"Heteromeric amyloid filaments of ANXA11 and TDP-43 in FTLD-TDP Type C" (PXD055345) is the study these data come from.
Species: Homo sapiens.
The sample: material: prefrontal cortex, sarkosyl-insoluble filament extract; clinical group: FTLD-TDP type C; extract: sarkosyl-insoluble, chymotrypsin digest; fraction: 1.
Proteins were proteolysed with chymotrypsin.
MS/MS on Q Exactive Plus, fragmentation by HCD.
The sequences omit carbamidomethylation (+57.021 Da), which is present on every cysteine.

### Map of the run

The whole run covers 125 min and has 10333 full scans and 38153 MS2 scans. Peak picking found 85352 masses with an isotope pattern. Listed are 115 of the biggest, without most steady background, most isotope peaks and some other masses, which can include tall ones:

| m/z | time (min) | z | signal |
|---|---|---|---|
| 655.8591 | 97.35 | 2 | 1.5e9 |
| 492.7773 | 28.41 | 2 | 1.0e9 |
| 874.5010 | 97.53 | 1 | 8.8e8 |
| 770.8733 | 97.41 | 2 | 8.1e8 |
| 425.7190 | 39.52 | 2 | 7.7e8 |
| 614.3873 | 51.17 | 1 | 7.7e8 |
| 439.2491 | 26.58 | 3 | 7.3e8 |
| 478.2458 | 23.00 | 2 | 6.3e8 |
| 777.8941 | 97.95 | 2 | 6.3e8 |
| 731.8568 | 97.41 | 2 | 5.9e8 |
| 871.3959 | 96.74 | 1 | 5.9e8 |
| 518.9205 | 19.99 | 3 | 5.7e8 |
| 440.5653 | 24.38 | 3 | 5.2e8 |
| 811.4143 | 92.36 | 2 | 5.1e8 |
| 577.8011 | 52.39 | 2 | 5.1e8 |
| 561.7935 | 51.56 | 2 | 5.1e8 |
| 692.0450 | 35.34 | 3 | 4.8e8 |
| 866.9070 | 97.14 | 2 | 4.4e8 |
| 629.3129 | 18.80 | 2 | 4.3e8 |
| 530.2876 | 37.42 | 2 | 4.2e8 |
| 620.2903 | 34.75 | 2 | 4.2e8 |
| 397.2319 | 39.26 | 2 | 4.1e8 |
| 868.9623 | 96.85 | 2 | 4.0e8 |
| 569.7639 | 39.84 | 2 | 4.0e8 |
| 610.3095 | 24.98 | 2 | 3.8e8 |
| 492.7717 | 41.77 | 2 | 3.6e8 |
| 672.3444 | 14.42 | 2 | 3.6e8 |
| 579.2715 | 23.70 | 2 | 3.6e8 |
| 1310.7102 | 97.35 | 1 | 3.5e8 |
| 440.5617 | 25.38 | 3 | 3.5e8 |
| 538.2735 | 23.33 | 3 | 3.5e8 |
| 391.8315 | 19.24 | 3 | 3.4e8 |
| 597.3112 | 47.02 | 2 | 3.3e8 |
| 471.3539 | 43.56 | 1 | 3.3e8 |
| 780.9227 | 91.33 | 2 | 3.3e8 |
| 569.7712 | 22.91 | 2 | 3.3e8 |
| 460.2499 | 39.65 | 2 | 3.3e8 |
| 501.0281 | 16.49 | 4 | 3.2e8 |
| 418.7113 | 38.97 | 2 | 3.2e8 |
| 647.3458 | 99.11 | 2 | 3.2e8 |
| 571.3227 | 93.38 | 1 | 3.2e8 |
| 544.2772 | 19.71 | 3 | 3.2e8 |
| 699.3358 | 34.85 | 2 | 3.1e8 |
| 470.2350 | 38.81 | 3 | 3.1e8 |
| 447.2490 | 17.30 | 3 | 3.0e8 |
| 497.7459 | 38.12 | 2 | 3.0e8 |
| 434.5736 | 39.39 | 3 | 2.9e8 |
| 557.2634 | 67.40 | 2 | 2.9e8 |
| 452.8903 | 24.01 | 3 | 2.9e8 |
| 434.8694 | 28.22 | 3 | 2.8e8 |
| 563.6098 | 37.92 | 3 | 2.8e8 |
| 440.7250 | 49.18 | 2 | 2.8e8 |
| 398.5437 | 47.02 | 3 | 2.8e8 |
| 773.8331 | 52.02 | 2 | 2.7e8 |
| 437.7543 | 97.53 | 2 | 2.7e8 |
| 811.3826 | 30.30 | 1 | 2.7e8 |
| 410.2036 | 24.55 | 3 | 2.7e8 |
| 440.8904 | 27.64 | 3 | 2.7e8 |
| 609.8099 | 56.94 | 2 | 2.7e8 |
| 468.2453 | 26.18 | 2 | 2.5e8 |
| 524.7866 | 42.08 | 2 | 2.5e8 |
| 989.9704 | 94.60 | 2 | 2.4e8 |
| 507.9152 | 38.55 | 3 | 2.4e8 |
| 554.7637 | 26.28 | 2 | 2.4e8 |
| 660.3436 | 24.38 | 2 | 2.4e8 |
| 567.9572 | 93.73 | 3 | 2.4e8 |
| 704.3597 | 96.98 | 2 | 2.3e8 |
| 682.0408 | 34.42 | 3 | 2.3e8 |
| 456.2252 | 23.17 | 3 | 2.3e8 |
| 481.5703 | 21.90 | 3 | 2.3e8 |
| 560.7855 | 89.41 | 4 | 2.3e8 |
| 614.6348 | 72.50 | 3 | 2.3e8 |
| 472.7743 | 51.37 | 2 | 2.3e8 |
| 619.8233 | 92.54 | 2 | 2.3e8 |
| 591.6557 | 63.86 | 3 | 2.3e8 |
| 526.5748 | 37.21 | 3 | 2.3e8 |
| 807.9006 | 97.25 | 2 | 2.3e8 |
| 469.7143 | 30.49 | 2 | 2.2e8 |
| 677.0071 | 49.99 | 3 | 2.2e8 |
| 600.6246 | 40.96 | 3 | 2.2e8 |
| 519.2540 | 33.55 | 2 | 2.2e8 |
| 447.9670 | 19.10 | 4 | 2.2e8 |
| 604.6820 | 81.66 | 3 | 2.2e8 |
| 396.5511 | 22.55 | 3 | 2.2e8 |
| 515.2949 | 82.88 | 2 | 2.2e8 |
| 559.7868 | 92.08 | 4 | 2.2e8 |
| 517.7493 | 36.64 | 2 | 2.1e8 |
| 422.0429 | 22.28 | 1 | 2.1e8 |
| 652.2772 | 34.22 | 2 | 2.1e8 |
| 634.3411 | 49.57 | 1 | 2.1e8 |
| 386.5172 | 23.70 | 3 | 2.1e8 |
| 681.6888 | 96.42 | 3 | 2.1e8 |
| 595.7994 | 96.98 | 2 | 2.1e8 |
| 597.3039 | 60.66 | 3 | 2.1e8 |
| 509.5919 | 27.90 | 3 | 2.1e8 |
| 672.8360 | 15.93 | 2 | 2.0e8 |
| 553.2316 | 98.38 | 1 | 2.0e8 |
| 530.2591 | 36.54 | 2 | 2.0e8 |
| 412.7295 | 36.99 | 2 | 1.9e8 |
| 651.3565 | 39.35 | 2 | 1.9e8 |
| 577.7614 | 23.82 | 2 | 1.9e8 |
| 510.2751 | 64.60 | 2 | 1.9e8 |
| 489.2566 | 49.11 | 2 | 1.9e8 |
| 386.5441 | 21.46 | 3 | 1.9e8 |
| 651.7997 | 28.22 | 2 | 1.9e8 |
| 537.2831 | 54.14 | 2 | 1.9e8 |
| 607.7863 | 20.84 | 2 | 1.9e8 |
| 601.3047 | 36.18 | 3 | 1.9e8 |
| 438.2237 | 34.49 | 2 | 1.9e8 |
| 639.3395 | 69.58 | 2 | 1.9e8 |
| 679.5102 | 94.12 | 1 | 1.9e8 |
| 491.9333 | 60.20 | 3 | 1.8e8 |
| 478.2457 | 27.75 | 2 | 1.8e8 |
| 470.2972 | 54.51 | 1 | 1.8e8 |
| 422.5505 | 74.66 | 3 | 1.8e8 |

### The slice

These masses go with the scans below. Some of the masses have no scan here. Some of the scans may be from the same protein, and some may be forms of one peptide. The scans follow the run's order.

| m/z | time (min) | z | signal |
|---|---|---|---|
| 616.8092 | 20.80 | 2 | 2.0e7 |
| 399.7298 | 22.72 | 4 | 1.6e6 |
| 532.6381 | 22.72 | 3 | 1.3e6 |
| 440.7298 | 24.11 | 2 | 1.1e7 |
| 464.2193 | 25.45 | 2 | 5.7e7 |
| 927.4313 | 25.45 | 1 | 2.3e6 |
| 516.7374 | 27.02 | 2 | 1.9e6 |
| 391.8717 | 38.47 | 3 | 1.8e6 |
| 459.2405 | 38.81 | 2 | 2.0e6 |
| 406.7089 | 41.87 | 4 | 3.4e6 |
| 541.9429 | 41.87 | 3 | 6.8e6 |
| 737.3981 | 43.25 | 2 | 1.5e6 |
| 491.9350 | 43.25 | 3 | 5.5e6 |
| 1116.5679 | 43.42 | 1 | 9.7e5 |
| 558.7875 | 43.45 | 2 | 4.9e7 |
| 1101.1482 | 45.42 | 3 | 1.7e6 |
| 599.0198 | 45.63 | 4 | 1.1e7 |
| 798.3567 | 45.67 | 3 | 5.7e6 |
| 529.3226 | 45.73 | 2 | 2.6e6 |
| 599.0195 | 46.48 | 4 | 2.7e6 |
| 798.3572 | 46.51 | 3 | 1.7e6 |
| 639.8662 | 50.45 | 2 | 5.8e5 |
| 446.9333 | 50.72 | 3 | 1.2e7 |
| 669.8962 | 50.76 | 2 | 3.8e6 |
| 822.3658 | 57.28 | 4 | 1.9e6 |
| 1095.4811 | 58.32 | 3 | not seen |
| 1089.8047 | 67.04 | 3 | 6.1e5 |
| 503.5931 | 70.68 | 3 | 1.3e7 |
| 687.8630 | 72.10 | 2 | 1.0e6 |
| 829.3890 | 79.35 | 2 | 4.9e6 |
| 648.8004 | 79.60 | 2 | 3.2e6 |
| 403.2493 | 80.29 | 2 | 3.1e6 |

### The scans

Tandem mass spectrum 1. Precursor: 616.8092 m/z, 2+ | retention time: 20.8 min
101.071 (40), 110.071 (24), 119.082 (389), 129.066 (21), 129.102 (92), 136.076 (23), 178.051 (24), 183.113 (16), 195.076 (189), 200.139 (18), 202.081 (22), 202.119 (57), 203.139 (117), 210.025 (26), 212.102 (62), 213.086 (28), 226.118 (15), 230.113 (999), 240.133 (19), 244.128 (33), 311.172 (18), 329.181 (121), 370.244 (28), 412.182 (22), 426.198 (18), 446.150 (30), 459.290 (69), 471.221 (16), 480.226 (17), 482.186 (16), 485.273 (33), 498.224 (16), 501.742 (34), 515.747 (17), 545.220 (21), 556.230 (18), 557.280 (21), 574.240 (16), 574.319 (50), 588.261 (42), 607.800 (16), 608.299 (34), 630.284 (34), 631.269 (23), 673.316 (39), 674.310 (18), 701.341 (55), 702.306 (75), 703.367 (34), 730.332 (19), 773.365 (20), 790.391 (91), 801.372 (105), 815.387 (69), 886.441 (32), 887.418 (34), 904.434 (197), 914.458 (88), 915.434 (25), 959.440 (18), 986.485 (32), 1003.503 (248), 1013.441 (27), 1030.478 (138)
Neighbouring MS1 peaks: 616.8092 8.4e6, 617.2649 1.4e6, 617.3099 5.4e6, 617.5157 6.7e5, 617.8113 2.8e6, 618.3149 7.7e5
Ion assignments: 203.14 (y2 +LA) | 459.29 (y5 +KGA) | 574.32 (y6 +D) | 703.37 (y7 +E) | 790.39 (y8 +S) | 904.43 (y9 +N) | 1003.50 (y10 +V) | 230.11 (b2 +TQ) | 329.18 (b3 +V) | 959.44 (b9) | 480.23 (b9^2+) | 1030.48 (b10 +A) | 515.75 (b10^2+) | 773.37 (y8-NH3) | 986.49 (y10-NH3) | 557.28 (y11-H2O^2+) | 212.10 (b2-H2O) | 213.09 (b2-NH3) | 311.17 (b3-H2O) | 426.20 (b4-NH3) | 471.22 (b9-H2O^2+) | 202.12 (a2) | 607.80 (precursor-H2O^2+) | 608.30 (precursor-NH3^2+) | 129.07 (internal GA) | 202.08 (internal NS) | 244.13 (internal DK) | 370.24 (internal KGAL) | 446.15 (internal NSED) | 101.07 (imm. Q)
Assignment: TQVNSEDKGALA - confident, 99%

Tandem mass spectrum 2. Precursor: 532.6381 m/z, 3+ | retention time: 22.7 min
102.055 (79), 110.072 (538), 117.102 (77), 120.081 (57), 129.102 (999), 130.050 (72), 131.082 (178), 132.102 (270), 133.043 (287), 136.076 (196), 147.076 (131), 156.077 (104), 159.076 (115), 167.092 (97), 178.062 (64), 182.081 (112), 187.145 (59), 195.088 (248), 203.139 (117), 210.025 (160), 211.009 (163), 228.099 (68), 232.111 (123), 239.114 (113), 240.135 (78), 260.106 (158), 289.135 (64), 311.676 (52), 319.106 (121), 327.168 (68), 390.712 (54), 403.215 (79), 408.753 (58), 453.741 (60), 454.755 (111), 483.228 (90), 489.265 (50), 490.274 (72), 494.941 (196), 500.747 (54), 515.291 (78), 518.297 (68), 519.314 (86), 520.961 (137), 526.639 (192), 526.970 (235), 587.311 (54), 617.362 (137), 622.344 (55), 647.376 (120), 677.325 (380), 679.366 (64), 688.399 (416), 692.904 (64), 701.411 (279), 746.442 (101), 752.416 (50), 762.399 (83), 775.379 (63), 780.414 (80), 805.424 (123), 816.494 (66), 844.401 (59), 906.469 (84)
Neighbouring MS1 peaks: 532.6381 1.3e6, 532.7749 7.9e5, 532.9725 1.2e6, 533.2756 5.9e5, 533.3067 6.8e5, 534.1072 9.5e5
Ion assignments: 132.10 (y1 +L) | 518.30 (y4 +RET) | 617.36 (y5 +V) | 688.40 (y6 +A) | 816.49 (y7 +K) | 408.75 (y7^2+) | 701.41 (y13^2+) | 195.09 (b2 +GH) | 622.34 (b6) | 311.68 (b6^2+) | 679.37 (b7 +G) | 780.41 (b8 +T) | 390.71 (b8^2+) | 454.76 (b9^2+ +K) | 490.27 (b10^2+ +A) | 692.90 (y13-NH3^2+) | 762.40 (b8-H2O) | 167.09 (a2) | 752.42 (a8) | 526.64 (precursor-H2O^3+) | 526.97 (precursor-NH3^3+) | 102.06 (imm. E) | 110.07 (imm. H)
Assignment: GHSRIAGTKAVRETL - confident, 99%

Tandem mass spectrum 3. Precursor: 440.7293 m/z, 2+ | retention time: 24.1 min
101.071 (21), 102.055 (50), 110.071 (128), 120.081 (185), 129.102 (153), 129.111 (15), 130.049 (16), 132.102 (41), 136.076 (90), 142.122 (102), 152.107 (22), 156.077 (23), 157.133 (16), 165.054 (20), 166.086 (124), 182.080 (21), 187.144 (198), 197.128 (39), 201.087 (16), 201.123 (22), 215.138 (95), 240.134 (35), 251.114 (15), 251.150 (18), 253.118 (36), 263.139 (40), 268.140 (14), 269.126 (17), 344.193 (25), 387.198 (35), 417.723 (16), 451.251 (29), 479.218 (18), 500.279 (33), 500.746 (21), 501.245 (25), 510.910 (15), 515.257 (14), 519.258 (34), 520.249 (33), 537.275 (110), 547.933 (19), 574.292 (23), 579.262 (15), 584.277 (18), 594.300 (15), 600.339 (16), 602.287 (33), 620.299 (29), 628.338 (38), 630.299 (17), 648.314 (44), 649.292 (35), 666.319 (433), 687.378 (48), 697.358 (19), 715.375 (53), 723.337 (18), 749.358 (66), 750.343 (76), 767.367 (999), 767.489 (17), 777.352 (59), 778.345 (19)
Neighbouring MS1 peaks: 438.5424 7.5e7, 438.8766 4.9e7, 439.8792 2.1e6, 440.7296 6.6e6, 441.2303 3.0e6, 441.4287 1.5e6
Ion assignments: 166.09 (y1 +F) | 253.12 (y2 +S) | 537.28 (y4 +RQ) | 666.32 (y5 +E) | 767.37 (y6 +T) | 215.14 (b2 +IT) | 500.28 (b4 +ER) | 628.34 (b5 +Q) | 715.38 (b6 +S) | 520.25 (y4-NH3) | 648.31 (y5-H2O) | 649.29 (y5-NH3) | 749.36 (y6-H2O) | 750.34 (y6-NH3) | 197.13 (b2-H2O) | 697.36 (b6-H2O) | 187.14 (a2) | 687.38 (a6) | 387.20 (internal TER) | 515.26 (internal TERQ) | 101.07 (imm. Q) | 102.06 (imm. E) | 120.08 (imm. F)
Assignment: ITERQSF - confident, 99%

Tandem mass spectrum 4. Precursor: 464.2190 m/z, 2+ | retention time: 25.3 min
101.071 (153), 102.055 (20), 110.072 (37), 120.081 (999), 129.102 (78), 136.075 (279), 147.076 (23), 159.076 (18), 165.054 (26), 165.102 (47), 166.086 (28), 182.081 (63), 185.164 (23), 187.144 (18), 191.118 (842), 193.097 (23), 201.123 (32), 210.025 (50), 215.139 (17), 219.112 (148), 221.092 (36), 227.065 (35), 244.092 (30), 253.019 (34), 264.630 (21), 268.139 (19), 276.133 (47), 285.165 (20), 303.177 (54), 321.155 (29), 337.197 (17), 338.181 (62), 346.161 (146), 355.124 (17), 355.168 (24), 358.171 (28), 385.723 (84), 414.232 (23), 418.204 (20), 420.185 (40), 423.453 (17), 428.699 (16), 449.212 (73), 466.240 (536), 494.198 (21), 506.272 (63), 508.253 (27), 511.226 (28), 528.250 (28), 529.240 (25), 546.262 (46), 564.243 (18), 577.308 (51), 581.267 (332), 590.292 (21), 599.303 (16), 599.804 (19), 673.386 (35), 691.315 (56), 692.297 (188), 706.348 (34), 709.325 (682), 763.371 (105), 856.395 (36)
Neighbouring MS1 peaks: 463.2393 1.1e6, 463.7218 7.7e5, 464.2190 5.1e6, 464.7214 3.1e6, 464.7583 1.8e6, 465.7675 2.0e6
Ion assignments: 182.08 (y1 +Y) | 338.18 (y2 +R) | 466.24 (y3 +Q) | 581.27 (y4 +D) | 709.33 (y5 +Q) | 355.17 (y5^2+) | 856.40 (y6 +F) | 428.70 (y6^2+) | 219.11 (b2 +AF) | 321.16 (y2-NH3) | 449.21 (y3-NH3) | 564.24 (y4-NH3) | 691.32 (y5-H2O) | 692.30 (y5-NH3) | 346.16 (y5-H2O^2+) | 420.19 (y6-NH3^2+) | 191.12 (a2) | 244.09 (internal QD) | 276.13 (internal FQ) | 285.17 (internal QR) | 528.25 (internal QDQR) | 101.07 (imm. Q) | 120.08 (imm. F) | 136.08 (imm. Y)
Assignment: AFQDQRY - confident, 99%

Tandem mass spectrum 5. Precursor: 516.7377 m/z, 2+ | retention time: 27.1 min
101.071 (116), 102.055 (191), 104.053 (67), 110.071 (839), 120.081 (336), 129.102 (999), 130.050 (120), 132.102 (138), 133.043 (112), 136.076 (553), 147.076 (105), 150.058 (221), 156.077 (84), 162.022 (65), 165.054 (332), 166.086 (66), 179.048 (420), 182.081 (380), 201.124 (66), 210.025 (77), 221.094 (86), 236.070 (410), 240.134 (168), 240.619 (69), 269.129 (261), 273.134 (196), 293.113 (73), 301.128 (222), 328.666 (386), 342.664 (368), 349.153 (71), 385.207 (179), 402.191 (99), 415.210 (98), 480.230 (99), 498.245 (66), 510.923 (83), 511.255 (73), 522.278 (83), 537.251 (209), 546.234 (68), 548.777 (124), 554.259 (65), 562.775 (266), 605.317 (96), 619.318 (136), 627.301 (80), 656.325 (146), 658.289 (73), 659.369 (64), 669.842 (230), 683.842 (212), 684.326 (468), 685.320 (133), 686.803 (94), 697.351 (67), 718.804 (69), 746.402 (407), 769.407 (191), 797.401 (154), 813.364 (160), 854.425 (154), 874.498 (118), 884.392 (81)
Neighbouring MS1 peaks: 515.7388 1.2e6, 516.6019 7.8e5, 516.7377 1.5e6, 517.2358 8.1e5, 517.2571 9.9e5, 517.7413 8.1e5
Ion assignments: 179.05 (y1 +C) | 236.07 (y2 +G) | 349.15 (y3 +I) | 480.23 (b4) | 240.62 (b4^2+) | 537.25 (b5 +G) | 269.13 (b5^2+) | 684.33 (b6 +F) | 342.66 (b6^2+) | 797.40 (b7 +I) | 854.43 (b8 +G) | 656.33 (a6) | 769.41 (a7) | 102.06 (imm. E) | 110.07 (imm. H) | 120.08 (imm. F) | 133.04 (imm. C(cam))
Assignment: RGEHGFIGC - confident, 99%

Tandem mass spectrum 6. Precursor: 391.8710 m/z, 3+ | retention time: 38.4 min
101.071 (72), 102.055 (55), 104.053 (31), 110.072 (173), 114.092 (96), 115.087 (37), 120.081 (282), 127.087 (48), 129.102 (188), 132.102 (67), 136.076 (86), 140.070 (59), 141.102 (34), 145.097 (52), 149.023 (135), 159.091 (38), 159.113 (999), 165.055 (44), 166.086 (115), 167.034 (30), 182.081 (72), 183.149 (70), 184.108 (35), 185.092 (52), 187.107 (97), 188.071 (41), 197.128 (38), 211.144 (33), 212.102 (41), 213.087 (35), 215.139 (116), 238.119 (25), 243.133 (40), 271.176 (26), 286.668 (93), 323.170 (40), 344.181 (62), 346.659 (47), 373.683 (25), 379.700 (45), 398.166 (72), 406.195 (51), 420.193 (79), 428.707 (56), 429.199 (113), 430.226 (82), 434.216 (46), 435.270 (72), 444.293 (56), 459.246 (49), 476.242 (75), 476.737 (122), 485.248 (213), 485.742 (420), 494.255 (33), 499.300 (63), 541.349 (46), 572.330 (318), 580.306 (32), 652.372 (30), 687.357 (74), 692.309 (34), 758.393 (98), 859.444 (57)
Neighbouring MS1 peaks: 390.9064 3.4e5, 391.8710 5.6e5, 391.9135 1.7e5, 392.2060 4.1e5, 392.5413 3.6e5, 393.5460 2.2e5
Ion assignments: 132.10 (y1 +L) | 435.27 (y3 +RF) | 572.33 (y4 +H) | 286.67 (y4^2+) | 687.36 (y5 +D) | 344.18 (y5^2+) | 758.39 (y6 +A) | 379.70 (y6^2+) | 859.44 (y7 +T) | 430.23 (y7^2+) | 494.26 (y8^2+ +Q) | 187.11 (b2 +SV) | 114.09 (y1-H2O) | 485.25 (y8-H2O^2+) | 485.74 (y8-NH3^2+) | 159.11 (a2) | 101.07 (imm. Q) | 110.07 (imm. H) | 120.08 (imm. F)
Assignment: SVQTADHRFL - confident, 99%

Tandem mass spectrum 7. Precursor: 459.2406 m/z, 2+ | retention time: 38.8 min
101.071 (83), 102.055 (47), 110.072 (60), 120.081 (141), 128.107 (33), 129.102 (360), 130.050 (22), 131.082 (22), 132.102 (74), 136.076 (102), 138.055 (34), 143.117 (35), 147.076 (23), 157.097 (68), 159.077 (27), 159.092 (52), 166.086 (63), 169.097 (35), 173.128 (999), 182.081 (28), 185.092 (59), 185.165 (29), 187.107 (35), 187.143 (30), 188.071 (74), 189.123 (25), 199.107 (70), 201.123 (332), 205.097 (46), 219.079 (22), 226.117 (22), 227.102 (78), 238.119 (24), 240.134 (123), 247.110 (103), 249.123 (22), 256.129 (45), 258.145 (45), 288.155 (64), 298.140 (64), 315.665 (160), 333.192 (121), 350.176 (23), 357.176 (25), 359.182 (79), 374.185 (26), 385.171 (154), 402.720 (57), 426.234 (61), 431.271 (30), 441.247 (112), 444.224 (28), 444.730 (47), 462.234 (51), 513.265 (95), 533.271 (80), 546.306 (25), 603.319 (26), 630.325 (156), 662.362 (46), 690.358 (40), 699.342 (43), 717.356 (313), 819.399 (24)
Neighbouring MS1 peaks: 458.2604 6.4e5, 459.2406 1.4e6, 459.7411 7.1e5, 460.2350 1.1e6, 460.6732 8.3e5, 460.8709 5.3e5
Ion assignments: 205.10 (y1 +W) | 333.19 (y2 +K) | 462.23 (y3 +E) | 533.27 (y4 +A) | 630.33 (y5 +P) | 315.67 (y5^2+) | 717.36 (y6 +S) | 359.18 (y6^2+) | 201.12 (b2 +TV) | 288.16 (b3 +S) | 444.22 (y3-H2O) | 699.34 (y6-H2O) | 350.18 (y6-H2O^2+) | 173.13 (a2) | 157.10 (internal SP-CO) | 169.10 (internal PA) | 185.09 (internal SP) | 187.11 (internal VS) | 238.12 (internal SPA-H2O) | 240.13 (internal EK-H2O) | 256.13 (internal SPA) | 258.15 (internal EK) | 298.14 (internal PAE) | 385.17 (internal SPAE) | 426.23 (internal PAEK) | 102.06 (imm. E) | 159.09 (imm. W)
Assignment: TVSPAEKW - confident, 99%

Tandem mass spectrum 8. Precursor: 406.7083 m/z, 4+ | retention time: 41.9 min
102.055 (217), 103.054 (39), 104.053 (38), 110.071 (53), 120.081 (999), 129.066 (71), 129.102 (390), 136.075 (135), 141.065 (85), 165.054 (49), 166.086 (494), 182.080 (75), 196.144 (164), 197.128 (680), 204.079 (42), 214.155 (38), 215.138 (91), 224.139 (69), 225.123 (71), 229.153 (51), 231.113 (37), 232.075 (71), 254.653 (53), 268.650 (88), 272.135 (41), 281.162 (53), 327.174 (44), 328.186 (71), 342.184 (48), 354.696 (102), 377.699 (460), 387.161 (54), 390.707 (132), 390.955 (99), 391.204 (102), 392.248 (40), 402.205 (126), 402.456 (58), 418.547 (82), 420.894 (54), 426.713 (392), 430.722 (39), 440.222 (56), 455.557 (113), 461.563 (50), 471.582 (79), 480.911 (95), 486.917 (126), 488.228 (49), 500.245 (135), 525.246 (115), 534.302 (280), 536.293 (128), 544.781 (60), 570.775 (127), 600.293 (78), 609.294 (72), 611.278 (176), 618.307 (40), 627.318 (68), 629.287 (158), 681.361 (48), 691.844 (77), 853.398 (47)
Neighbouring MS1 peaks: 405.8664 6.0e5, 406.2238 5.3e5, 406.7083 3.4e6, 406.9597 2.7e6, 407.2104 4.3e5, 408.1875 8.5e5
Ion assignments: 166.09 (y1 +F) | 525.25 (y4 +KCA) | 327.17 (y5^2+ +K) | 377.70 (y6^2+ +T) | 570.78 (y9^2+ +DRD) | 627.32 (y10^2+ +I) | 418.55 (y10^3+) | 691.84 (y11^2+ +E) | 461.56 (y11^3+) | 486.92 (b12^3+) | 618.31 (y10-H2O^2+) | 224.14 (b2-H2O) | 225.12 (b2-NH3) | 853.40 (b7-NH3) | 426.71 (b7-H2O^2+) | 214.16 (a2) | 402.21 (precursor-H2O^4+) | 402.46 (precursor-NH3^4+) | 204.08 (internal CA-CO) | 232.08 (internal CA) | 272.14 (internal DR) | 387.16 (internal DRD) | 500.25 (internal IDRD) | 102.06 (imm. E) | 120.08 (imm. F)
Assignment: QLEIDRDTKKCAF - confident, 99%

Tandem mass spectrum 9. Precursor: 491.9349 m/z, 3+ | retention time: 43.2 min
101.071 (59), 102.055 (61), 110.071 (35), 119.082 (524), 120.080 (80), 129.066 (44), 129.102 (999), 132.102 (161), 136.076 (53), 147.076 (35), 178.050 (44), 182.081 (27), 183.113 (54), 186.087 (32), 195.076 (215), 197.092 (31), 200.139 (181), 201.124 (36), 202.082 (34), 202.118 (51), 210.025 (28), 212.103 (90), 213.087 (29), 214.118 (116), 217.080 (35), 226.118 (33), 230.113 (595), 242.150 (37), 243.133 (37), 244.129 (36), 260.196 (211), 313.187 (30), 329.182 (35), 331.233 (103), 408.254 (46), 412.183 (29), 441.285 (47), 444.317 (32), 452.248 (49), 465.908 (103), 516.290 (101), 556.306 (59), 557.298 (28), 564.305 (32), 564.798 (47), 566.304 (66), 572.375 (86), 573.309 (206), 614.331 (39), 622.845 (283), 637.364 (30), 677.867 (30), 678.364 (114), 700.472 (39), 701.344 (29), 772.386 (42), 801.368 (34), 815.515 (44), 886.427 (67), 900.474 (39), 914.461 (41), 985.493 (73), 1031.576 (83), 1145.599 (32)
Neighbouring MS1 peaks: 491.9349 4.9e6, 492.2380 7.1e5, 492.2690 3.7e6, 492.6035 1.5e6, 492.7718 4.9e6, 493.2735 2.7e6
Relative to scan 1, this peptide measures about 241.18 Da heavier. Shared peaks include scan 1's b2 and b3. Moved by the same mass: that scan's y2 to 444.32 (y4 here), y5 to 700.47 (y7 here), y8 to 1031.58 (y10 here).
Ion assignments: 132.10 (y1 +L) | 260.20 (y2 +K) | 331.23 (y3 +A) | 444.32 (y4 +L) | 572.38 (y6 +GA) | 700.47 (y7 +K) | 408.25 (y8^2+ +D) | 1031.58 (y10 +SE) | 516.29 (y10^2+) | 573.31 (y11^2+ +N) | 622.85 (y12^2+ +V) | 230.11 (b2 +TQ) | 329.18 (b3 +V) | 564.31 (y11-H2O^2+) | 564.80 (y11-NH3^2+) | 614.33 (y12-NH3^2+) | 677.87 (y13-H2O^2+) | 678.36 (y13-NH3^2+) | 212.10 (b2-H2O) | 213.09 (b2-NH3) | 202.12 (a2) | 129.07 (internal GA) | 200.14 (internal AK) | 202.08 (internal NS) | 214.12 (internal VN) | 217.08 (internal SE) | 242.15 (internal GAL) | 244.13 (internal DK) | 313.19 (internal GALA) | 101.07 (imm. Q) | 102.06 (imm. E)
Assignment: TQVNSEDKGALAKL - confident, 99%

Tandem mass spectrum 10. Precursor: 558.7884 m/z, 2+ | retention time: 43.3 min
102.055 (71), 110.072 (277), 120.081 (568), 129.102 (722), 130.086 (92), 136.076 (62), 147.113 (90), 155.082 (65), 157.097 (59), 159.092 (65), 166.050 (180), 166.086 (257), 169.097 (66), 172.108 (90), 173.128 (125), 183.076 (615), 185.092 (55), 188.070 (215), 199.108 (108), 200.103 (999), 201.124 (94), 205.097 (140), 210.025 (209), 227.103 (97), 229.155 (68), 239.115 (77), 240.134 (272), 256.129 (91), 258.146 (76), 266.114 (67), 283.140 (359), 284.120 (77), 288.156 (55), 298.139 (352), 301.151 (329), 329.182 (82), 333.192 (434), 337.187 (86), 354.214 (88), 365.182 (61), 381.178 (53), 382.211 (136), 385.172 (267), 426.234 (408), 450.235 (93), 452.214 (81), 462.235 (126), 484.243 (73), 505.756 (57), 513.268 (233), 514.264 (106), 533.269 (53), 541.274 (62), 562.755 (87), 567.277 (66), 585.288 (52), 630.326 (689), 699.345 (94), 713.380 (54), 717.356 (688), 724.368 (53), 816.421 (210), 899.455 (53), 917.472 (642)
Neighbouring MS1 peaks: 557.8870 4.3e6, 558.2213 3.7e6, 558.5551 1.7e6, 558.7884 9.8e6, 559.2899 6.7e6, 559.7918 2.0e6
Relative to scan 7, the neutral mass is about 199.10 Da heavier. Recurring here: that scan's y1, y2, y3, y4, y5 and y6.
Ion assignments: 205.10 (y1 +W) | 333.19 (y2 +K) | 462.24 (y3 +E) | 533.27 (y4 +A) | 630.33 (y5 +P) | 717.36 (y6 +S) | 816.42 (y7 +V) | 917.47 (y8 +T) | 200.10 (b2 +AQ) | 301.15 (b3 +T) | 699.35 (y6-H2O) | 899.46 (y8-H2O) | 450.24 (y8-H2O^2+) | 514.26 (y9-H2O^2+) | 183.08 (b2-NH3) | 283.14 (b3-H2O) | 382.21 (b4-H2O) | 567.28 (b6-NH3) | 172.11 (a2) | 157.10 (internal SP-CO) | 169.10 (internal PA) | 173.13 (internal TV-CO) | 185.09 (internal SP) | 201.12 (internal TV) | 240.13 (internal EK-H2O) | 256.13 (internal SPA) | 258.15 (internal EK) | 288.16 (internal TVS) | 298.14 (internal PAE) | 329.18 (internal QTV) | 385.17 (internal SPAE) | 426.23 (internal PAEK) | 102.06 (imm. E) | 159.09 (imm. W)
Assignment: AQTVSPAEKW - confident, 99%

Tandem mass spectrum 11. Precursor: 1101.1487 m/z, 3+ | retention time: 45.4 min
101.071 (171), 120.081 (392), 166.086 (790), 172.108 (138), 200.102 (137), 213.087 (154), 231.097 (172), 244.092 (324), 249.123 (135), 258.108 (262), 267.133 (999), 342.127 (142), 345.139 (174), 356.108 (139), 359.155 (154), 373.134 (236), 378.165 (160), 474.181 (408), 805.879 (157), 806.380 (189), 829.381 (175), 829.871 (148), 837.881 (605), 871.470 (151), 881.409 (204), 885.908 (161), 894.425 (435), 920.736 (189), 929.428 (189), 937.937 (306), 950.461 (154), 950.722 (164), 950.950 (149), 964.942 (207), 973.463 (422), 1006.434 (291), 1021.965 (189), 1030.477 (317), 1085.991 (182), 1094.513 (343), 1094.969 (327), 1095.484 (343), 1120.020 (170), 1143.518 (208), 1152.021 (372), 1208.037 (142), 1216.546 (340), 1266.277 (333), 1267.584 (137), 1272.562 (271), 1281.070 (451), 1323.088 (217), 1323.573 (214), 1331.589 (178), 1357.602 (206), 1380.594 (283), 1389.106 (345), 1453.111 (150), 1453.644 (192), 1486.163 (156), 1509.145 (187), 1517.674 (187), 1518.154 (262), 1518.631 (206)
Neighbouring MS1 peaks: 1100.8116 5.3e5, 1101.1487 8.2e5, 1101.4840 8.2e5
Ion assignments: 166.09 (y1 +F) | 267.13 (y2 +T) | 200.10 (b2 +QA) | 837.88 (b15^2+) | 894.43 (b16^2+ +L) | 937.94 (b17^2+ +S) | 973.46 (b18^2+ +A) | 1030.48 (b19^2+ +N) | 1094.51 (b20^2+ +Q) | 1152.02 (b21^2+ +D) | 1216.55 (b22^2+ +E) | 1281.07 (b23^2+ +E) | 1331.59 (b24^2+ +T) | 1389.11 (b25^2+ +D) | 1453.11 (b26^2+ +Q) | 1517.67 (b27^2+ +E) | 249.12 (y2-H2O) | 378.17 (y3-H2O) | 829.38 (b15-NH3^2+) | 885.91 (b16-NH3^2+) | 929.43 (b17-NH3^2+) | 964.94 (b18-NH3^2+) | 1021.97 (b19-NH3^2+) | 1085.99 (b20-NH3^2+) | 1143.52 (b21-NH3^2+) | 1208.04 (b22-NH3^2+) | 1272.56 (b23-NH3^2+) | 1323.09 (b24-NH3^2+) | 1380.59 (b25-NH3^2+) | 1509.15 (b27-NH3^2+) | 101.07 (a1) | 172.11 (a2) | 213.09 (internal ET-H2O) | 231.10 (internal ET) | 244.09 (internal NE) | 258.11 (internal QE) | 345.14 (internal TDQ) | 359.16 (internal QET) | 373.13 (internal QDE) | 474.18 (internal ETDQ) | 120.08 (imm. F)
Assignment: QAANERNVSTRQGM[Oxidation]DLSANQDEETDQETF isolated at M+1 - confident, 98%

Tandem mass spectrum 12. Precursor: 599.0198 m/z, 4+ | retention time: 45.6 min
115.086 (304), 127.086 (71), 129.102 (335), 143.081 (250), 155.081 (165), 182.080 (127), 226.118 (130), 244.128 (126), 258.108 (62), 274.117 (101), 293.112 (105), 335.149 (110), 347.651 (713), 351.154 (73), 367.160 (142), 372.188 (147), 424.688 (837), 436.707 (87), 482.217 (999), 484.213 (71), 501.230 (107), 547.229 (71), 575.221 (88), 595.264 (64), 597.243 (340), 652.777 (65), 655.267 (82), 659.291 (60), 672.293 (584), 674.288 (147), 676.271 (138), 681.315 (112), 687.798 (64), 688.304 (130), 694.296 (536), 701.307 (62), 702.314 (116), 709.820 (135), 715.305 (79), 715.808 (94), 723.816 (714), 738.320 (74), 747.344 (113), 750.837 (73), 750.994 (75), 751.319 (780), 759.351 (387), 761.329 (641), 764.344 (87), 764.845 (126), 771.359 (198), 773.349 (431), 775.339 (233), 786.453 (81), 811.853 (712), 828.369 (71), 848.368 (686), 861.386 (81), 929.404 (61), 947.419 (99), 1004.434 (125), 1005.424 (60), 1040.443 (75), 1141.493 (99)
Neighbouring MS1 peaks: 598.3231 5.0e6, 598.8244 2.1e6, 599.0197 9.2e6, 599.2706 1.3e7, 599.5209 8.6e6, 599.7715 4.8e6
Ion assignments: 482.22 (y3 +CRF) | 597.24 (y4 +D) | 694.30 (y5 +P) | 347.65 (y5^2+) | 751.32 (y6 +G) | 848.37 (y7 +P) | 424.69 (y7^2+) | 681.32 (y11^2+) | 761.33 (y12^2+ +C) | 811.85 (y13^2+ +T) | 861.39 (y14^2+ +V) | 1004.43 (y17^2+ +DGN) | 750.99 (y19^3+ +DK) | 143.08 (b2 +AA) | 258.11 (b3 +D) | 501.23 (b5 +KD) | 672.29 (b7 +GN) | 771.36 (b8 +V) | 436.71 (b9^2+ +T) | 659.29 (b12^2+ +CER) | 723.82 (b13^2+ +E) | 773.35 (b14^2+ +V) | 367.16 (y6-H2O^2+) | 655.27 (b7-NH3) | 715.31 (b13-NH3^2+) | 764.34 (b14-H2O^2+) | 947.42 (b18-H2O^2+) | 115.09 (a2) | 127.09 (internal PG-CO) | 155.08 (internal PG) | 244.13 (internal DK) | 372.19 (internal GNVT) | 547.23 (internal TCER) | 575.22 (internal CERE) | 715.81 (b13-NH3^2+ isotope) | 764.85 (b14-H2O^2+ isotope)
Assignment: AADKDGNVTCEREVPGPDCRF - confident, 99%

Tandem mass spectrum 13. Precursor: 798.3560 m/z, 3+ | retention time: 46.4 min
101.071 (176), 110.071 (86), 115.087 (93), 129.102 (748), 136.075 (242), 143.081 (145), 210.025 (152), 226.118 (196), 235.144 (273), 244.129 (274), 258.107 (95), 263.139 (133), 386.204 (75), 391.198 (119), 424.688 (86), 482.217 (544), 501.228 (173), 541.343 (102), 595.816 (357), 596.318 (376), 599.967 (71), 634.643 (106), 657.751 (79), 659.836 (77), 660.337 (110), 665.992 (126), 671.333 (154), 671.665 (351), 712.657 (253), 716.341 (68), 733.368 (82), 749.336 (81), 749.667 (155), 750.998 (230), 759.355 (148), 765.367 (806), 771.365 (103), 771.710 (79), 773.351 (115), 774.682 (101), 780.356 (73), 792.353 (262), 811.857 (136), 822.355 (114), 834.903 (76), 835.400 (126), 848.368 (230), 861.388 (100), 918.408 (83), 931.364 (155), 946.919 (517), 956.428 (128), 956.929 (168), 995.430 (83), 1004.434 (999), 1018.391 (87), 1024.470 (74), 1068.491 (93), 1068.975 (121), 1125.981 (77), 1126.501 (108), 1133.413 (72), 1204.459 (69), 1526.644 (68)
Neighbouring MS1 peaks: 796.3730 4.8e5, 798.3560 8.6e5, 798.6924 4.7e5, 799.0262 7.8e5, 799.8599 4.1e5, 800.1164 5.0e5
Same neutral mass as scan 12, in a different charge state. Shared peaks include that scan's b14^2+, y3, y7, y7^2+, y13^2+, y14^2+, y17^2+ and y19^3+.
Ion assignments: 482.22 (y3 +CRF) | 848.37 (y7) | 424.69 (y7^2+) | 811.86 (y13^2+) | 861.39 (y14^2+ +V) | 918.41 (y15^2+ +N) | 946.92 (y16^2+ +G) | 1004.43 (y17^2+ +D) | 1068.49 (y18^2+ +K) | 712.66 (y18^3+) | 1125.98 (y19^2+ +D) | 751.00 (y19^3+) | 774.68 (y20^3+ +A) | 143.08 (b2 +AA) | 258.11 (b3 +D) | 386.20 (b4 +K) | 501.23 (b5 +D) | 771.37 (b8 +GNV) | 773.35 (b14^2+) | 956.43 (b18^2+) | 995.43 (y17-H2O^2+) | 115.09 (a2) | 792.35 (precursor-H2O^3+) | 956.93 (b18^2+ isotope)
Assignment: AADKDGNVTCEREVPGPDCRF - fairly confident, 90%

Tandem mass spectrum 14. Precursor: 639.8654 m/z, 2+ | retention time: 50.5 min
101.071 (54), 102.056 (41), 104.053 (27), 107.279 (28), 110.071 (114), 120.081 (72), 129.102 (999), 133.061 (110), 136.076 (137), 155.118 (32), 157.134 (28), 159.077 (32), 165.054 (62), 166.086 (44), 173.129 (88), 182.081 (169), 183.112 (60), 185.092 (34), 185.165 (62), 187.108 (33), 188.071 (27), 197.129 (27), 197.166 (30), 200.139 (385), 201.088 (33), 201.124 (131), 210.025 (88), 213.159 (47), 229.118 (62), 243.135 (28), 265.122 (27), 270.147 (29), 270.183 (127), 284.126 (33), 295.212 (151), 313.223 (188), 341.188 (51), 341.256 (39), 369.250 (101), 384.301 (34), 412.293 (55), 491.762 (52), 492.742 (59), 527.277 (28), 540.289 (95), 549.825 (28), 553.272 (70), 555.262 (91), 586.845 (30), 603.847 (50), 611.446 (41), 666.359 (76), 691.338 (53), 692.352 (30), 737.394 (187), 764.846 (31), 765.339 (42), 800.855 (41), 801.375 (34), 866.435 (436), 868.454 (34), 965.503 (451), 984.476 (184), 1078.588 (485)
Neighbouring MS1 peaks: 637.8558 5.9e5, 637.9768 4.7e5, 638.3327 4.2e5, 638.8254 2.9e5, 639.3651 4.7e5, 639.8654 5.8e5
Ion assignments: 182.08 (y1 +Y) | 553.27 (y4 +RTN) | 666.36 (y5 +I) | 737.39 (y6 +A) | 866.44 (y7 +E) | 965.50 (y8 +V) | 1078.59 (y9 +L) | 603.85 (y10^2+ +K) | 200.14 (b2 +AK) | 313.22 (b3 +L) | 412.29 (b4 +V) | 183.11 (b2-NH3) | 295.21 (b3-H2O) | 185.17 (internal LV-CO) | 201.09 (internal EA) | 201.12 (internal VE-CO) | 213.16 (internal LV) | 229.12 (internal VE) | 341.26 (internal KLV) | 102.06 (imm. E) | 136.08 (imm. Y)
Assignment: AKLVEAIRTNY isolated at M+1 - confident, 99%

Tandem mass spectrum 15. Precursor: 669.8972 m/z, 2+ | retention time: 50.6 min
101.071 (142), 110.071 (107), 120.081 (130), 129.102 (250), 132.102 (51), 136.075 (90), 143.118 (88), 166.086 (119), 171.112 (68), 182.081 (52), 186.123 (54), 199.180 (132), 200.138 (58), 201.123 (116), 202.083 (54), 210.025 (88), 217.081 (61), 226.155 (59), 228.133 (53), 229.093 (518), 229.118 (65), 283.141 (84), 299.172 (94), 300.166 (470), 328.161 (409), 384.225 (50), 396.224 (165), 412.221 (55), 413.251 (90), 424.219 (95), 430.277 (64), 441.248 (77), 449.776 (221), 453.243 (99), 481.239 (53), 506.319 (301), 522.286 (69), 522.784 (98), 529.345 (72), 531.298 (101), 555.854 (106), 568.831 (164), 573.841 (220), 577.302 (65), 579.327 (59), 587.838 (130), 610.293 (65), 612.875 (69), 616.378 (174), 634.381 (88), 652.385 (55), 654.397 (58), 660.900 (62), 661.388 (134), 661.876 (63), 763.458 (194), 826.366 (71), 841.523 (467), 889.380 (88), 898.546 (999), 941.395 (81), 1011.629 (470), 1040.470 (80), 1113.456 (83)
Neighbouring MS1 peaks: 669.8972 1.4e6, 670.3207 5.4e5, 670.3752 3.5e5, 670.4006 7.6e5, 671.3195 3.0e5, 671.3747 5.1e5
Ion assignments: 430.28 (y4) | 529.35 (y5 +V) | 616.38 (y6 +S) | 841.52 (y8 +PK) | 898.55 (y9 +G) | 449.78 (y9^2+) | 1011.63 (y10 +L) | 506.32 (y10^2+) | 555.85 (y11^2+ +V) | 612.88 (y12^2+ +N) | 229.09 (b3 +GGN) | 328.16 (b4 +V) | 441.25 (b5 +L) | 568.83 (b12^2+) | 413.25 (y4-NH3) | 424.22 (b5-NH3) | 481.24 (b6-NH3) | 300.17 (a4) | 661.39 (precursor-NH3^2+) | 143.12 (internal LG-CO) | 171.11 (internal LG) | 226.16 (internal PK) | 384.23 (internal GNVL)
Assignment: GGNVLGPKSVARIA - confident, 99%

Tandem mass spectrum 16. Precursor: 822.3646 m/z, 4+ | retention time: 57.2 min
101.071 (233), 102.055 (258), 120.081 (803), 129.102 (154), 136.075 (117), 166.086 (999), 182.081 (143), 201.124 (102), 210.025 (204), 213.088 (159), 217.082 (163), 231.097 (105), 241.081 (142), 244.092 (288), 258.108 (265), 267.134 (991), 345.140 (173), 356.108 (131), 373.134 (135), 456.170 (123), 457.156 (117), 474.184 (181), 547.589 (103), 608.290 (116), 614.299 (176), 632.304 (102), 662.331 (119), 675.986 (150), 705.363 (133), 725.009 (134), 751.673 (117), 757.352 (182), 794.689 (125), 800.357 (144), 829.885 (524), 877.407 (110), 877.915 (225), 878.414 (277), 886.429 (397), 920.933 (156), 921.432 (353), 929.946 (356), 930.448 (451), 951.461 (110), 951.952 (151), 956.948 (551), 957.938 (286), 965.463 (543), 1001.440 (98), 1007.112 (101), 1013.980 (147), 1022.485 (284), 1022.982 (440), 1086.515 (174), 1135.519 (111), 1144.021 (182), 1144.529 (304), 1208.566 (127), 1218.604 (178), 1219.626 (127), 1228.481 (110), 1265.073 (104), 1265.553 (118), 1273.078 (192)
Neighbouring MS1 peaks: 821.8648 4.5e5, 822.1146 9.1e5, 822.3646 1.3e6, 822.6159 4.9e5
Ion assignments: 166.09 (y1 +F) | 267.13 (y2 +T) | 829.89 (b15^2+) | 886.43 (b16^2+ +L) | 929.95 (b17^2+ +S) | 965.46 (b18^2+ +A) | 1022.49 (b19^2+ +N) | 1086.52 (b20^2+ +Q) | 1144.02 (b21^2+ +D) | 1273.08 (b23^2+ +EE) | 877.92 (b16-NH3^2+) | 920.93 (b17-H2O^2+) | 921.43 (b17-NH3^2+) | 956.95 (b18-NH3^2+) | 1013.98 (b19-NH3^2+) | 1135.52 (b21-NH3^2+) | 101.07 (a1) | 201.12 (internal LS) | 213.09 (internal ET-H2O) | 217.08 (internal TD) | 231.10 (internal ET) | 244.09 (internal NE) | 258.11 (internal QE) | 345.14 (internal TDQ) | 373.13 (internal QDE) | 474.18 (internal ETDQ) | 102.06 (imm. E) | 120.08 (imm. F) | 878.41 (b16-NH3^2+ isotope) | 930.45 (b17^2+ isotope) | 1022.98 (b19^2+ isotope) | 1144.53 (b21^2+ isotope)
Assignment: QAANERNVSTRQGMDLSANQDEETDQETF isolated at M+2 - fairly confident, 90%

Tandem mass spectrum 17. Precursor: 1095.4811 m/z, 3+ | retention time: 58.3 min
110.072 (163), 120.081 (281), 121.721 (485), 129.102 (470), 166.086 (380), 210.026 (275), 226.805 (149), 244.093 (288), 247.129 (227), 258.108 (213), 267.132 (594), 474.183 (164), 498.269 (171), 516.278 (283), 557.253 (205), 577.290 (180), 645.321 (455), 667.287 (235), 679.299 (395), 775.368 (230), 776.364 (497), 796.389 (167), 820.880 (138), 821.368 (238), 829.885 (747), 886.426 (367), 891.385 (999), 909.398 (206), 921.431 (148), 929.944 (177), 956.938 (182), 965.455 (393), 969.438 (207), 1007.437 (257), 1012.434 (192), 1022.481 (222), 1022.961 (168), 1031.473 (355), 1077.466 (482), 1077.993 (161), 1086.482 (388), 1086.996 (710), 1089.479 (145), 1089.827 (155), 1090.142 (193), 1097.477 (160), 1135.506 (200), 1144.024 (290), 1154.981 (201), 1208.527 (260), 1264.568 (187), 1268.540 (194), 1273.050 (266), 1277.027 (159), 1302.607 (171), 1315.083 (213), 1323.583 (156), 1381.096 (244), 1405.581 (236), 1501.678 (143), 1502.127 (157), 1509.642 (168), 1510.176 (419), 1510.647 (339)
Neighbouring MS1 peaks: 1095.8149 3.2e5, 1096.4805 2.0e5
Ion assignments: 166.09 (y1 +F) | 267.13 (y2 +T) | 829.89 (b15^2+) | 886.43 (b16^2+ +L) | 929.94 (b17^2+ +S) | 965.46 (b18^2+ +A) | 1022.48 (b19^2+ +N) | 1144.02 (b21^2+ +QD) | 1208.53 (b22^2+ +E) | 1273.05 (b23^2+ +E) | 1323.58 (b24^2+ +T) | 1381.10 (b25^2+ +D) | 1509.64 (b27^2+ +QE) | 820.88 (b15-H2O^2+) | 821.37 (b15-NH3^2+) | 921.43 (b17-NH3^2+) | 956.94 (b18-NH3^2+) | 1077.99 (b20-NH3^2+) | 1135.51 (b21-NH3^2+) | 1264.57 (b23-NH3^2+) | 1315.08 (b24-NH3^2+) | 1089.48 (precursor-H2O^3+) | 474.18 (internal ETDQ) | 120.08 (imm. F)
Assignment: QAANERNVSTRQGMDLSANQDEETDQETF - fairly confident, 90%

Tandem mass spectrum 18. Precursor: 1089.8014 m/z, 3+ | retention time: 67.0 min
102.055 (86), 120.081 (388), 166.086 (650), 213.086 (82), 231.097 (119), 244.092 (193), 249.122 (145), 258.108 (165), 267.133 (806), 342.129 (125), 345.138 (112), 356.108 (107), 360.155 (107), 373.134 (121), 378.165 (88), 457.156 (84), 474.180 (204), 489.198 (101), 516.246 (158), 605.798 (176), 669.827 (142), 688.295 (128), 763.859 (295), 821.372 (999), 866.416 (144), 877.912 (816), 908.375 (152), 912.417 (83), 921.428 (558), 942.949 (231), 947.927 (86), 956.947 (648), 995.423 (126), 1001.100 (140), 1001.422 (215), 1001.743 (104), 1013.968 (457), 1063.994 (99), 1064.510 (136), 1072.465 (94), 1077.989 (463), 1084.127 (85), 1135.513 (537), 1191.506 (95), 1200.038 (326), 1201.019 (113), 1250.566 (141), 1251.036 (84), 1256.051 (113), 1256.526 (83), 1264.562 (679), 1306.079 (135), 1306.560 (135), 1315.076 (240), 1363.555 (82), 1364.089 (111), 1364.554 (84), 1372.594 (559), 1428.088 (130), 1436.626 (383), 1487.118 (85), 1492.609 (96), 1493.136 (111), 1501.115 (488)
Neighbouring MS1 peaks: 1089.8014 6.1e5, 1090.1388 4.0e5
Relative to scan 17, this peptide measures about 17.04 Da lighter. Recurring here: scan 17's y1 and y2. Moved by the same mass, divided by the ion's charge: scan 17's b15^2+ to 821.37, b16^2+ to 877.91, b17^2+ to 921.43, b18^2+ to 956.95, b19^2+ to 1013.97.
Ion assignments: 166.09 (y1 +F) | 267.13 (y2 +T) | 1251.04 (y22^2+) | 866.42 (b8) | 605.80 (b11^2+ +STR) | 669.83 (b12^2+ +Q) | 763.86 (b14^2+ +GM) | 821.37 (b15^2+ +D) | 877.91 (b16^2+ +L) | 921.43 (b17^2+ +S) | 956.95 (b18^2+ +A) | 1013.97 (b19^2+ +N) | 1077.99 (b20^2+ +Q) | 1135.51 (b21^2+ +D) | 1200.04 (b22^2+ +E) | 1264.56 (b23^2+ +E) | 1315.08 (b24^2+ +T) | 1372.59 (b25^2+ +D) | 1436.63 (b26^2+ +Q) | 249.12 (y2-H2O) | 378.17 (y3-H2O) | 912.42 (b17-H2O^2+) | 1256.05 (b23-NH3^2+) | 1306.08 (b24-H2O^2+) | 1306.56 (b24-NH3^2+) | 1364.09 (b25-NH3^2+) | 1084.13 (precursor-NH3^3+) | 213.09 (internal ET-H2O) | 231.10 (internal ET) | 244.09 (internal NE) | 258.11 (internal QE) | 345.14 (internal TDQ) | 360.16 (internal MDL) | 373.13 (internal QDE) | 474.18 (internal ETDQ) | 102.06 (imm. E) | 120.08 (imm. F)
Assignment: [Gln->pyro-Glu]-QAANERNVSTRQGMDLSANQDEETDQETF - confident, 99%

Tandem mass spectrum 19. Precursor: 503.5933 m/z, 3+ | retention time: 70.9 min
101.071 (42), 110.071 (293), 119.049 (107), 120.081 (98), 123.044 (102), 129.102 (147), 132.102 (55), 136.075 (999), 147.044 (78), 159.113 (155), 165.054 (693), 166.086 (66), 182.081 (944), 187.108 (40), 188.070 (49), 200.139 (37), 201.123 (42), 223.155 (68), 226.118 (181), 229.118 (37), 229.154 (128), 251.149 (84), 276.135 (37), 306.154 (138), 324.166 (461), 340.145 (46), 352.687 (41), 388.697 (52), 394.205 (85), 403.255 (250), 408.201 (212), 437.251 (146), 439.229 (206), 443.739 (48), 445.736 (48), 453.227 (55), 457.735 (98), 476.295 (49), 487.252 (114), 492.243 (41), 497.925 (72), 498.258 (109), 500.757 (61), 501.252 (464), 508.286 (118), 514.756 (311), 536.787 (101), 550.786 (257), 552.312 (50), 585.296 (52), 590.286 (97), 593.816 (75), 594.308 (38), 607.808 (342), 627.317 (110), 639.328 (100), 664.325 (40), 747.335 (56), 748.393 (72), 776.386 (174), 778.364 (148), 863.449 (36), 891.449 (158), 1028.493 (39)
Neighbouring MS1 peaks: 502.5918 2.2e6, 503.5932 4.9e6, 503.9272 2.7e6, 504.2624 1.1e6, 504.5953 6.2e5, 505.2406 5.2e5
Ion assignments: 182.08 (y1 +Y) | 187.11 (b2 +SV) | 324.17 (b3 +H) | 437.25 (b4 +I) | 508.29 (b5 +A) | 639.33 (b6 +M) | 776.39 (b7 +H) | 388.70 (b7^2+) | 501.25 (b9^2+ +PQ) | 550.79 (b10^2+ +V) | 607.81 (b11^2+ +N) | 306.15 (b3-H2O) | 492.24 (b9-H2O^2+) | 159.11 (a2) | 748.39 (a7) | 223.16 (internal HI-CO) | 226.12 (internal PQ) | 251.15 (internal HI) | 340.15 (internal AMH) | 439.23 (internal PQVN) | 453.23 (internal HIAM) | 552.31 (internal PQVNI) | 101.07 (imm. Q) | 110.07 (imm. H) | 136.08 (imm. Y)
Assignment: SVHIAMHPQVNIY - confident, 99%

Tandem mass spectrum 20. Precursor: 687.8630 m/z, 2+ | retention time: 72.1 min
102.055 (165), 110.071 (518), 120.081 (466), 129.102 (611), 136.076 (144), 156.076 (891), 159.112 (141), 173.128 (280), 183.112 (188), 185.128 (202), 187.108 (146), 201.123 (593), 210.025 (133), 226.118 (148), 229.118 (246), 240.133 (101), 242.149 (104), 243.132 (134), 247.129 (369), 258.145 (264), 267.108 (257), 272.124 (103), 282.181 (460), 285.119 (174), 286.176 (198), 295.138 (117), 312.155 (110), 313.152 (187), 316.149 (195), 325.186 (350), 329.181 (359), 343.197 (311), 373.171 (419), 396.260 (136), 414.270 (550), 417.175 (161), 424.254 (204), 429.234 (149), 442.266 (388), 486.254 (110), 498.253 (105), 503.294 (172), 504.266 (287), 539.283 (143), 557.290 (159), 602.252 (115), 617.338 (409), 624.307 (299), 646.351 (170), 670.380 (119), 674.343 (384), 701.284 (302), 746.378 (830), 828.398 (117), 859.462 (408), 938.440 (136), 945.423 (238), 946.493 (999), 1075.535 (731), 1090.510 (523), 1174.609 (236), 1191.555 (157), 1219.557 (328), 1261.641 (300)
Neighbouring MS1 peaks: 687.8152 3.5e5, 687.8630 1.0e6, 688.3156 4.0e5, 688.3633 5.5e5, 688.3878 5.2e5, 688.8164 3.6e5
Ion assignments: 503.29 (y4) | 617.34 (y5 +N) | 746.38 (y6 +E) | 859.46 (y7 +I) | 946.49 (y8 +S) | 1075.54 (y9 +E) | 1174.61 (y10 +V) | 1261.64 (y11 +S) | 201.12 (b2 +IS) | 429.23 (b4 +VE) | 242.15 (y2-H2O) | 243.13 (y2-NH3) | 183.11 (b2-H2O) | 282.18 (b3-H2O) | 498.25 (b5-H2O) | 173.13 (a2) | 316.15 (internal SVE) | 102.06 (imm. E)
Assignment: ISVESIENSRQL - confident, 99%

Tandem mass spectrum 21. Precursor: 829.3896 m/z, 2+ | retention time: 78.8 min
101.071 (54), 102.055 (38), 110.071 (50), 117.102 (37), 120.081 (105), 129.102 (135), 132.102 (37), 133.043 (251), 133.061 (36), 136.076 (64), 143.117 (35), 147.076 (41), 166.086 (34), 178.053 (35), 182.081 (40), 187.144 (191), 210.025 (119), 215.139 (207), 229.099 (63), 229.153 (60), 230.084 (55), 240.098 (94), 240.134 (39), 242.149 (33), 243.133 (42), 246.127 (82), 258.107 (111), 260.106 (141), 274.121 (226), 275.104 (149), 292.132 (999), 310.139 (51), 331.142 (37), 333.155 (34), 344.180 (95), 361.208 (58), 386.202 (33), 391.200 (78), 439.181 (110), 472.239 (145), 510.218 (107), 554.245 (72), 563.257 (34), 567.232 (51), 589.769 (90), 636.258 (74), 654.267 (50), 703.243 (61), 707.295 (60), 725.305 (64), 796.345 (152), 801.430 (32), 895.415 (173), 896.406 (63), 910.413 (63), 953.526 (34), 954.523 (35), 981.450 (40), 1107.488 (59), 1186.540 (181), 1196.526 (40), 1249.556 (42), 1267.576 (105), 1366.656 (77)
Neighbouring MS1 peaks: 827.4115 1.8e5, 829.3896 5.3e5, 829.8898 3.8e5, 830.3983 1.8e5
Ion assignments: 132.10 (y1 +L) | 292.13 (y2 +C) | 391.20 (y3 +V) | 1186.54 (y12) | 215.14 (b2 +TL) | 344.18 (b3 +E) | 472.24 (b4 +Q) | 910.41 (b8) | 981.45 (b9 +A) | 1267.58 (b13) | 1366.66 (b14 +V) | 274.12 (y2-H2O) | 1107.49 (b11-H2O) | 1249.56 (b13-H2O) | 187.14 (a2) | 240.10 (internal EAG-H2O) | 242.15 (internal AAV) | 258.11 (internal EAG) | 310.14 (internal PPD) | 331.14 (internal AVC) | 439.18 (internal PPDE) | 510.22 (internal PPDEA) | 101.07 (imm. Q) | 102.06 (imm. E) | 133.04 (imm. C(cam))
Assignment: TLEQPPDEAGSAAVCL - confident, 99%

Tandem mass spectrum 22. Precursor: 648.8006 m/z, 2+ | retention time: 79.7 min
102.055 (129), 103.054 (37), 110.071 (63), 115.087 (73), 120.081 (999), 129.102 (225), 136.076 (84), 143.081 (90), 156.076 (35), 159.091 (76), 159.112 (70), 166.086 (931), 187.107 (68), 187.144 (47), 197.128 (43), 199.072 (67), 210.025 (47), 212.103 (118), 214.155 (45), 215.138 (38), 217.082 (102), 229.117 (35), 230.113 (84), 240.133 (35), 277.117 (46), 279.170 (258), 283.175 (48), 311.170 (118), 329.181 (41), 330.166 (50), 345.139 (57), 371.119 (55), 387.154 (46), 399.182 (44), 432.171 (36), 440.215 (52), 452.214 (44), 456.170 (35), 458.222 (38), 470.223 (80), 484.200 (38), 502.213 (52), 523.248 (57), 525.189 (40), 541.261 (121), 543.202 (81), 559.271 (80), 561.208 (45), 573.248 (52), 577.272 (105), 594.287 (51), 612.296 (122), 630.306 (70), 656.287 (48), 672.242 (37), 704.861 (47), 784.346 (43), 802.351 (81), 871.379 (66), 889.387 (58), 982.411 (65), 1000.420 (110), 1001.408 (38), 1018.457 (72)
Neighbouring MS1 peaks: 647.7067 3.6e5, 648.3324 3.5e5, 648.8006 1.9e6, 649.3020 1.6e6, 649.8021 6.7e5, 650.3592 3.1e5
Ion assignments: 166.09 (y1 +F) | 279.17 (y2 +L) | 143.08 (b2 +AA) | 230.11 (b3 +S) | 329.18 (b4 +V) | 458.22 (b5 +E) | 559.27 (b6 +T) | 630.31 (b7 +A) | 802.35 (b9 +GD) | 889.39 (b10 +S) | 212.10 (b3-H2O) | 311.17 (b4-H2O) | 440.22 (b5-H2O) | 541.26 (b6-H2O) | 612.30 (b7-H2O) | 784.35 (b9-H2O) | 871.38 (b10-H2O) | 1000.42 (b11-H2O) | 115.09 (a2) | 159.11 (internal SV-CO) | 187.11 (internal SV) | 199.07 (internal SE-H2O) | 217.08 (internal SE) | 229.12 (internal VE) | 330.17 (internal VET) | 345.14 (internal TAGD) | 102.06 (imm. E) | 120.08 (imm. F)
Assignment: AASVETAGDSELF - confident, 99%

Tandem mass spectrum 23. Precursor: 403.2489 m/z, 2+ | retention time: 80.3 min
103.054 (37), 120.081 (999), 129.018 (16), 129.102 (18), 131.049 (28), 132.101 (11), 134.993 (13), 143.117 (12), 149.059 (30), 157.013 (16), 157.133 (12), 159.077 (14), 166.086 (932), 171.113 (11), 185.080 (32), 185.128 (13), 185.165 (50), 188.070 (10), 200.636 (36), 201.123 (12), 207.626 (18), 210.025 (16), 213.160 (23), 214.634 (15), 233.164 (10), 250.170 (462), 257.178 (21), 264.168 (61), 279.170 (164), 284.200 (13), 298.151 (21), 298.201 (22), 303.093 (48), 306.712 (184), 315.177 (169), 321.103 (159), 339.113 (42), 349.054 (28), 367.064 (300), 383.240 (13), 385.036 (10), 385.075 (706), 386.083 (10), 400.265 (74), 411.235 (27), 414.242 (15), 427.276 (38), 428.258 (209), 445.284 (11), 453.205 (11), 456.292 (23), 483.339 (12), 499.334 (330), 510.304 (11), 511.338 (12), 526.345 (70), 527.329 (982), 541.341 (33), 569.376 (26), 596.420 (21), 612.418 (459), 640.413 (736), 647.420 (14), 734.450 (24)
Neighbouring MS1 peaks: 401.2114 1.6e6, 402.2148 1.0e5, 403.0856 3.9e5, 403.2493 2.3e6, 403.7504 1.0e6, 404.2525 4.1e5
Ion assignments: 166.09 (y1 +F) | 279.17 (y2 +L) | 647.42 (y5 +RIV) | 734.45 (y6 +S) | 159.08 (b2 +AS) | 315.18 (b3 +R) | 428.26 (b4 +I) | 214.63 (b4^2+) | 527.33 (b5 +V) | 264.17 (b5^2+) | 640.41 (b6 +L) | 298.15 (b3-NH3) | 411.24 (b4-NH3) | 510.30 (b5-NH3) | 400.27 (a4) | 499.33 (a5) | 612.42 (a6) | 185.17 (internal IV-CO) | 213.16 (internal IV) | 456.29 (internal SRIV) | 120.08 (imm. F)
Assignment: ASRIVLF - confident, 99%

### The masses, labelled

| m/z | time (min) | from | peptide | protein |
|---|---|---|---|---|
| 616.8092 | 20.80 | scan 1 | TQVNSEDKGALA | RPL7A |
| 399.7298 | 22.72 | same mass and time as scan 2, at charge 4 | GHSRIAGTKAVRETL | SFXN4 |
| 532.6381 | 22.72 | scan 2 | GHSRIAGTKAVRETL | SFXN4 |
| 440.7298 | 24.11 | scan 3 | ITERQSF | SFXN4 |
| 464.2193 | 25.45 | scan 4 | AFQDQRY | FSCN1 |
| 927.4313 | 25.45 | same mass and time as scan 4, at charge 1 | AFQDQRY | FSCN1 |
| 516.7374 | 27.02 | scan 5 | RGEHGFIGC | FSCN1 |
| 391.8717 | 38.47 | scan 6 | SVQTADHRFL | FSCN1 |
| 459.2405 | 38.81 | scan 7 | TVSPAEKW | FSCN1 |
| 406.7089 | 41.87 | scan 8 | QLEIDRDTKKCAF | FSCN1 |
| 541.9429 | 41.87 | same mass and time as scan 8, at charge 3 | QLEIDRDTKKCAF | FSCN1 |
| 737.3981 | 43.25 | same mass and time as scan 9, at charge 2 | TQVNSEDKGALAKL | RPL7A |
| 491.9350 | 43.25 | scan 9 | TQVNSEDKGALAKL | RPL7A |
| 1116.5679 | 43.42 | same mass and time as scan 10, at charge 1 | AQTVSPAEKW | FSCN1 |
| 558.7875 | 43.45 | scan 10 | AQTVSPAEKW | FSCN1 |
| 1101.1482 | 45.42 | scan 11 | QAANERNVSTRQGM[Oxidation]DLSANQDEETDQETF isolated at M+1 | FSCN1 |
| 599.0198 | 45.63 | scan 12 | AADKDGNVTCEREVPGPDCRF | FSCN1 |
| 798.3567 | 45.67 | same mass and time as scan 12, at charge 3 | AADKDGNVTCEREVPGPDCRF | FSCN1 |
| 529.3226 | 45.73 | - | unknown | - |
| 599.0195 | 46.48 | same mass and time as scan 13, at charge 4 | AADKDGNVTCEREVPGPDCRF | FSCN1 |
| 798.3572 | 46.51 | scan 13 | AADKDGNVTCEREVPGPDCRF | FSCN1 |
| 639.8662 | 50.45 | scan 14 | AKLVEAIRTNY isolated at M+1 | RPL7A |
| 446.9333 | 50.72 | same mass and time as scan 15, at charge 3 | GGNVLGPKSVARIA | RPL7A |
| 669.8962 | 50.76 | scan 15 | GGNVLGPKSVARIA | RPL7A |
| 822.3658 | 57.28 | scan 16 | QAANERNVSTRQGMDLSANQDEETDQETF isolated at M+2 | FSCN1 |
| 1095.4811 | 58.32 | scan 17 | QAANERNVSTRQGMDLSANQDEETDQETF | FSCN1 |
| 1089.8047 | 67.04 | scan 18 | [Gln->pyro-Glu]-QAANERNVSTRQGMDLSANQDEETDQETF | FSCN1 |
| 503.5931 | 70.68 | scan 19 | SVHIAMHPQVNIY | FSCN1 |
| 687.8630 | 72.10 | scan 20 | ISVESIENSRQL | SFXN4 |
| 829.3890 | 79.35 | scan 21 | TLEQPPDEAGSAAVCL | FSCN1 |
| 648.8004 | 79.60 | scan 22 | AASVETAGDSELF | FSCN1 |
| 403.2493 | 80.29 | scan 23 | ASRIVLF | SFXN4 |

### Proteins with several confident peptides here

- Scans 1, 9, 14 and 15: 4 peptides of Large ribosomal subunit protein eL8 (RPL7A, P62424). These scans cover residues 205-226 and 238-251 of its 266 residues.
- Scans 2, 3, 20 and 23: 4 peptides of Sideroflexin-4 (SFXN4, Q6P4A7). These scans cover residues 33-39, 57-68 and 236-257 of its 337 residues.
- Scans 4, 5, 6, 7, 8, 10, 11, 12, 13, 16, 17, 18, 19, 21 and 22: 11 peptides of Fascin (FSCN1, Q16658). These scans cover residues 47-62, 71-91, 123-145, 180-196, 266-307, 364-376 and 389-397 of its 493 residues.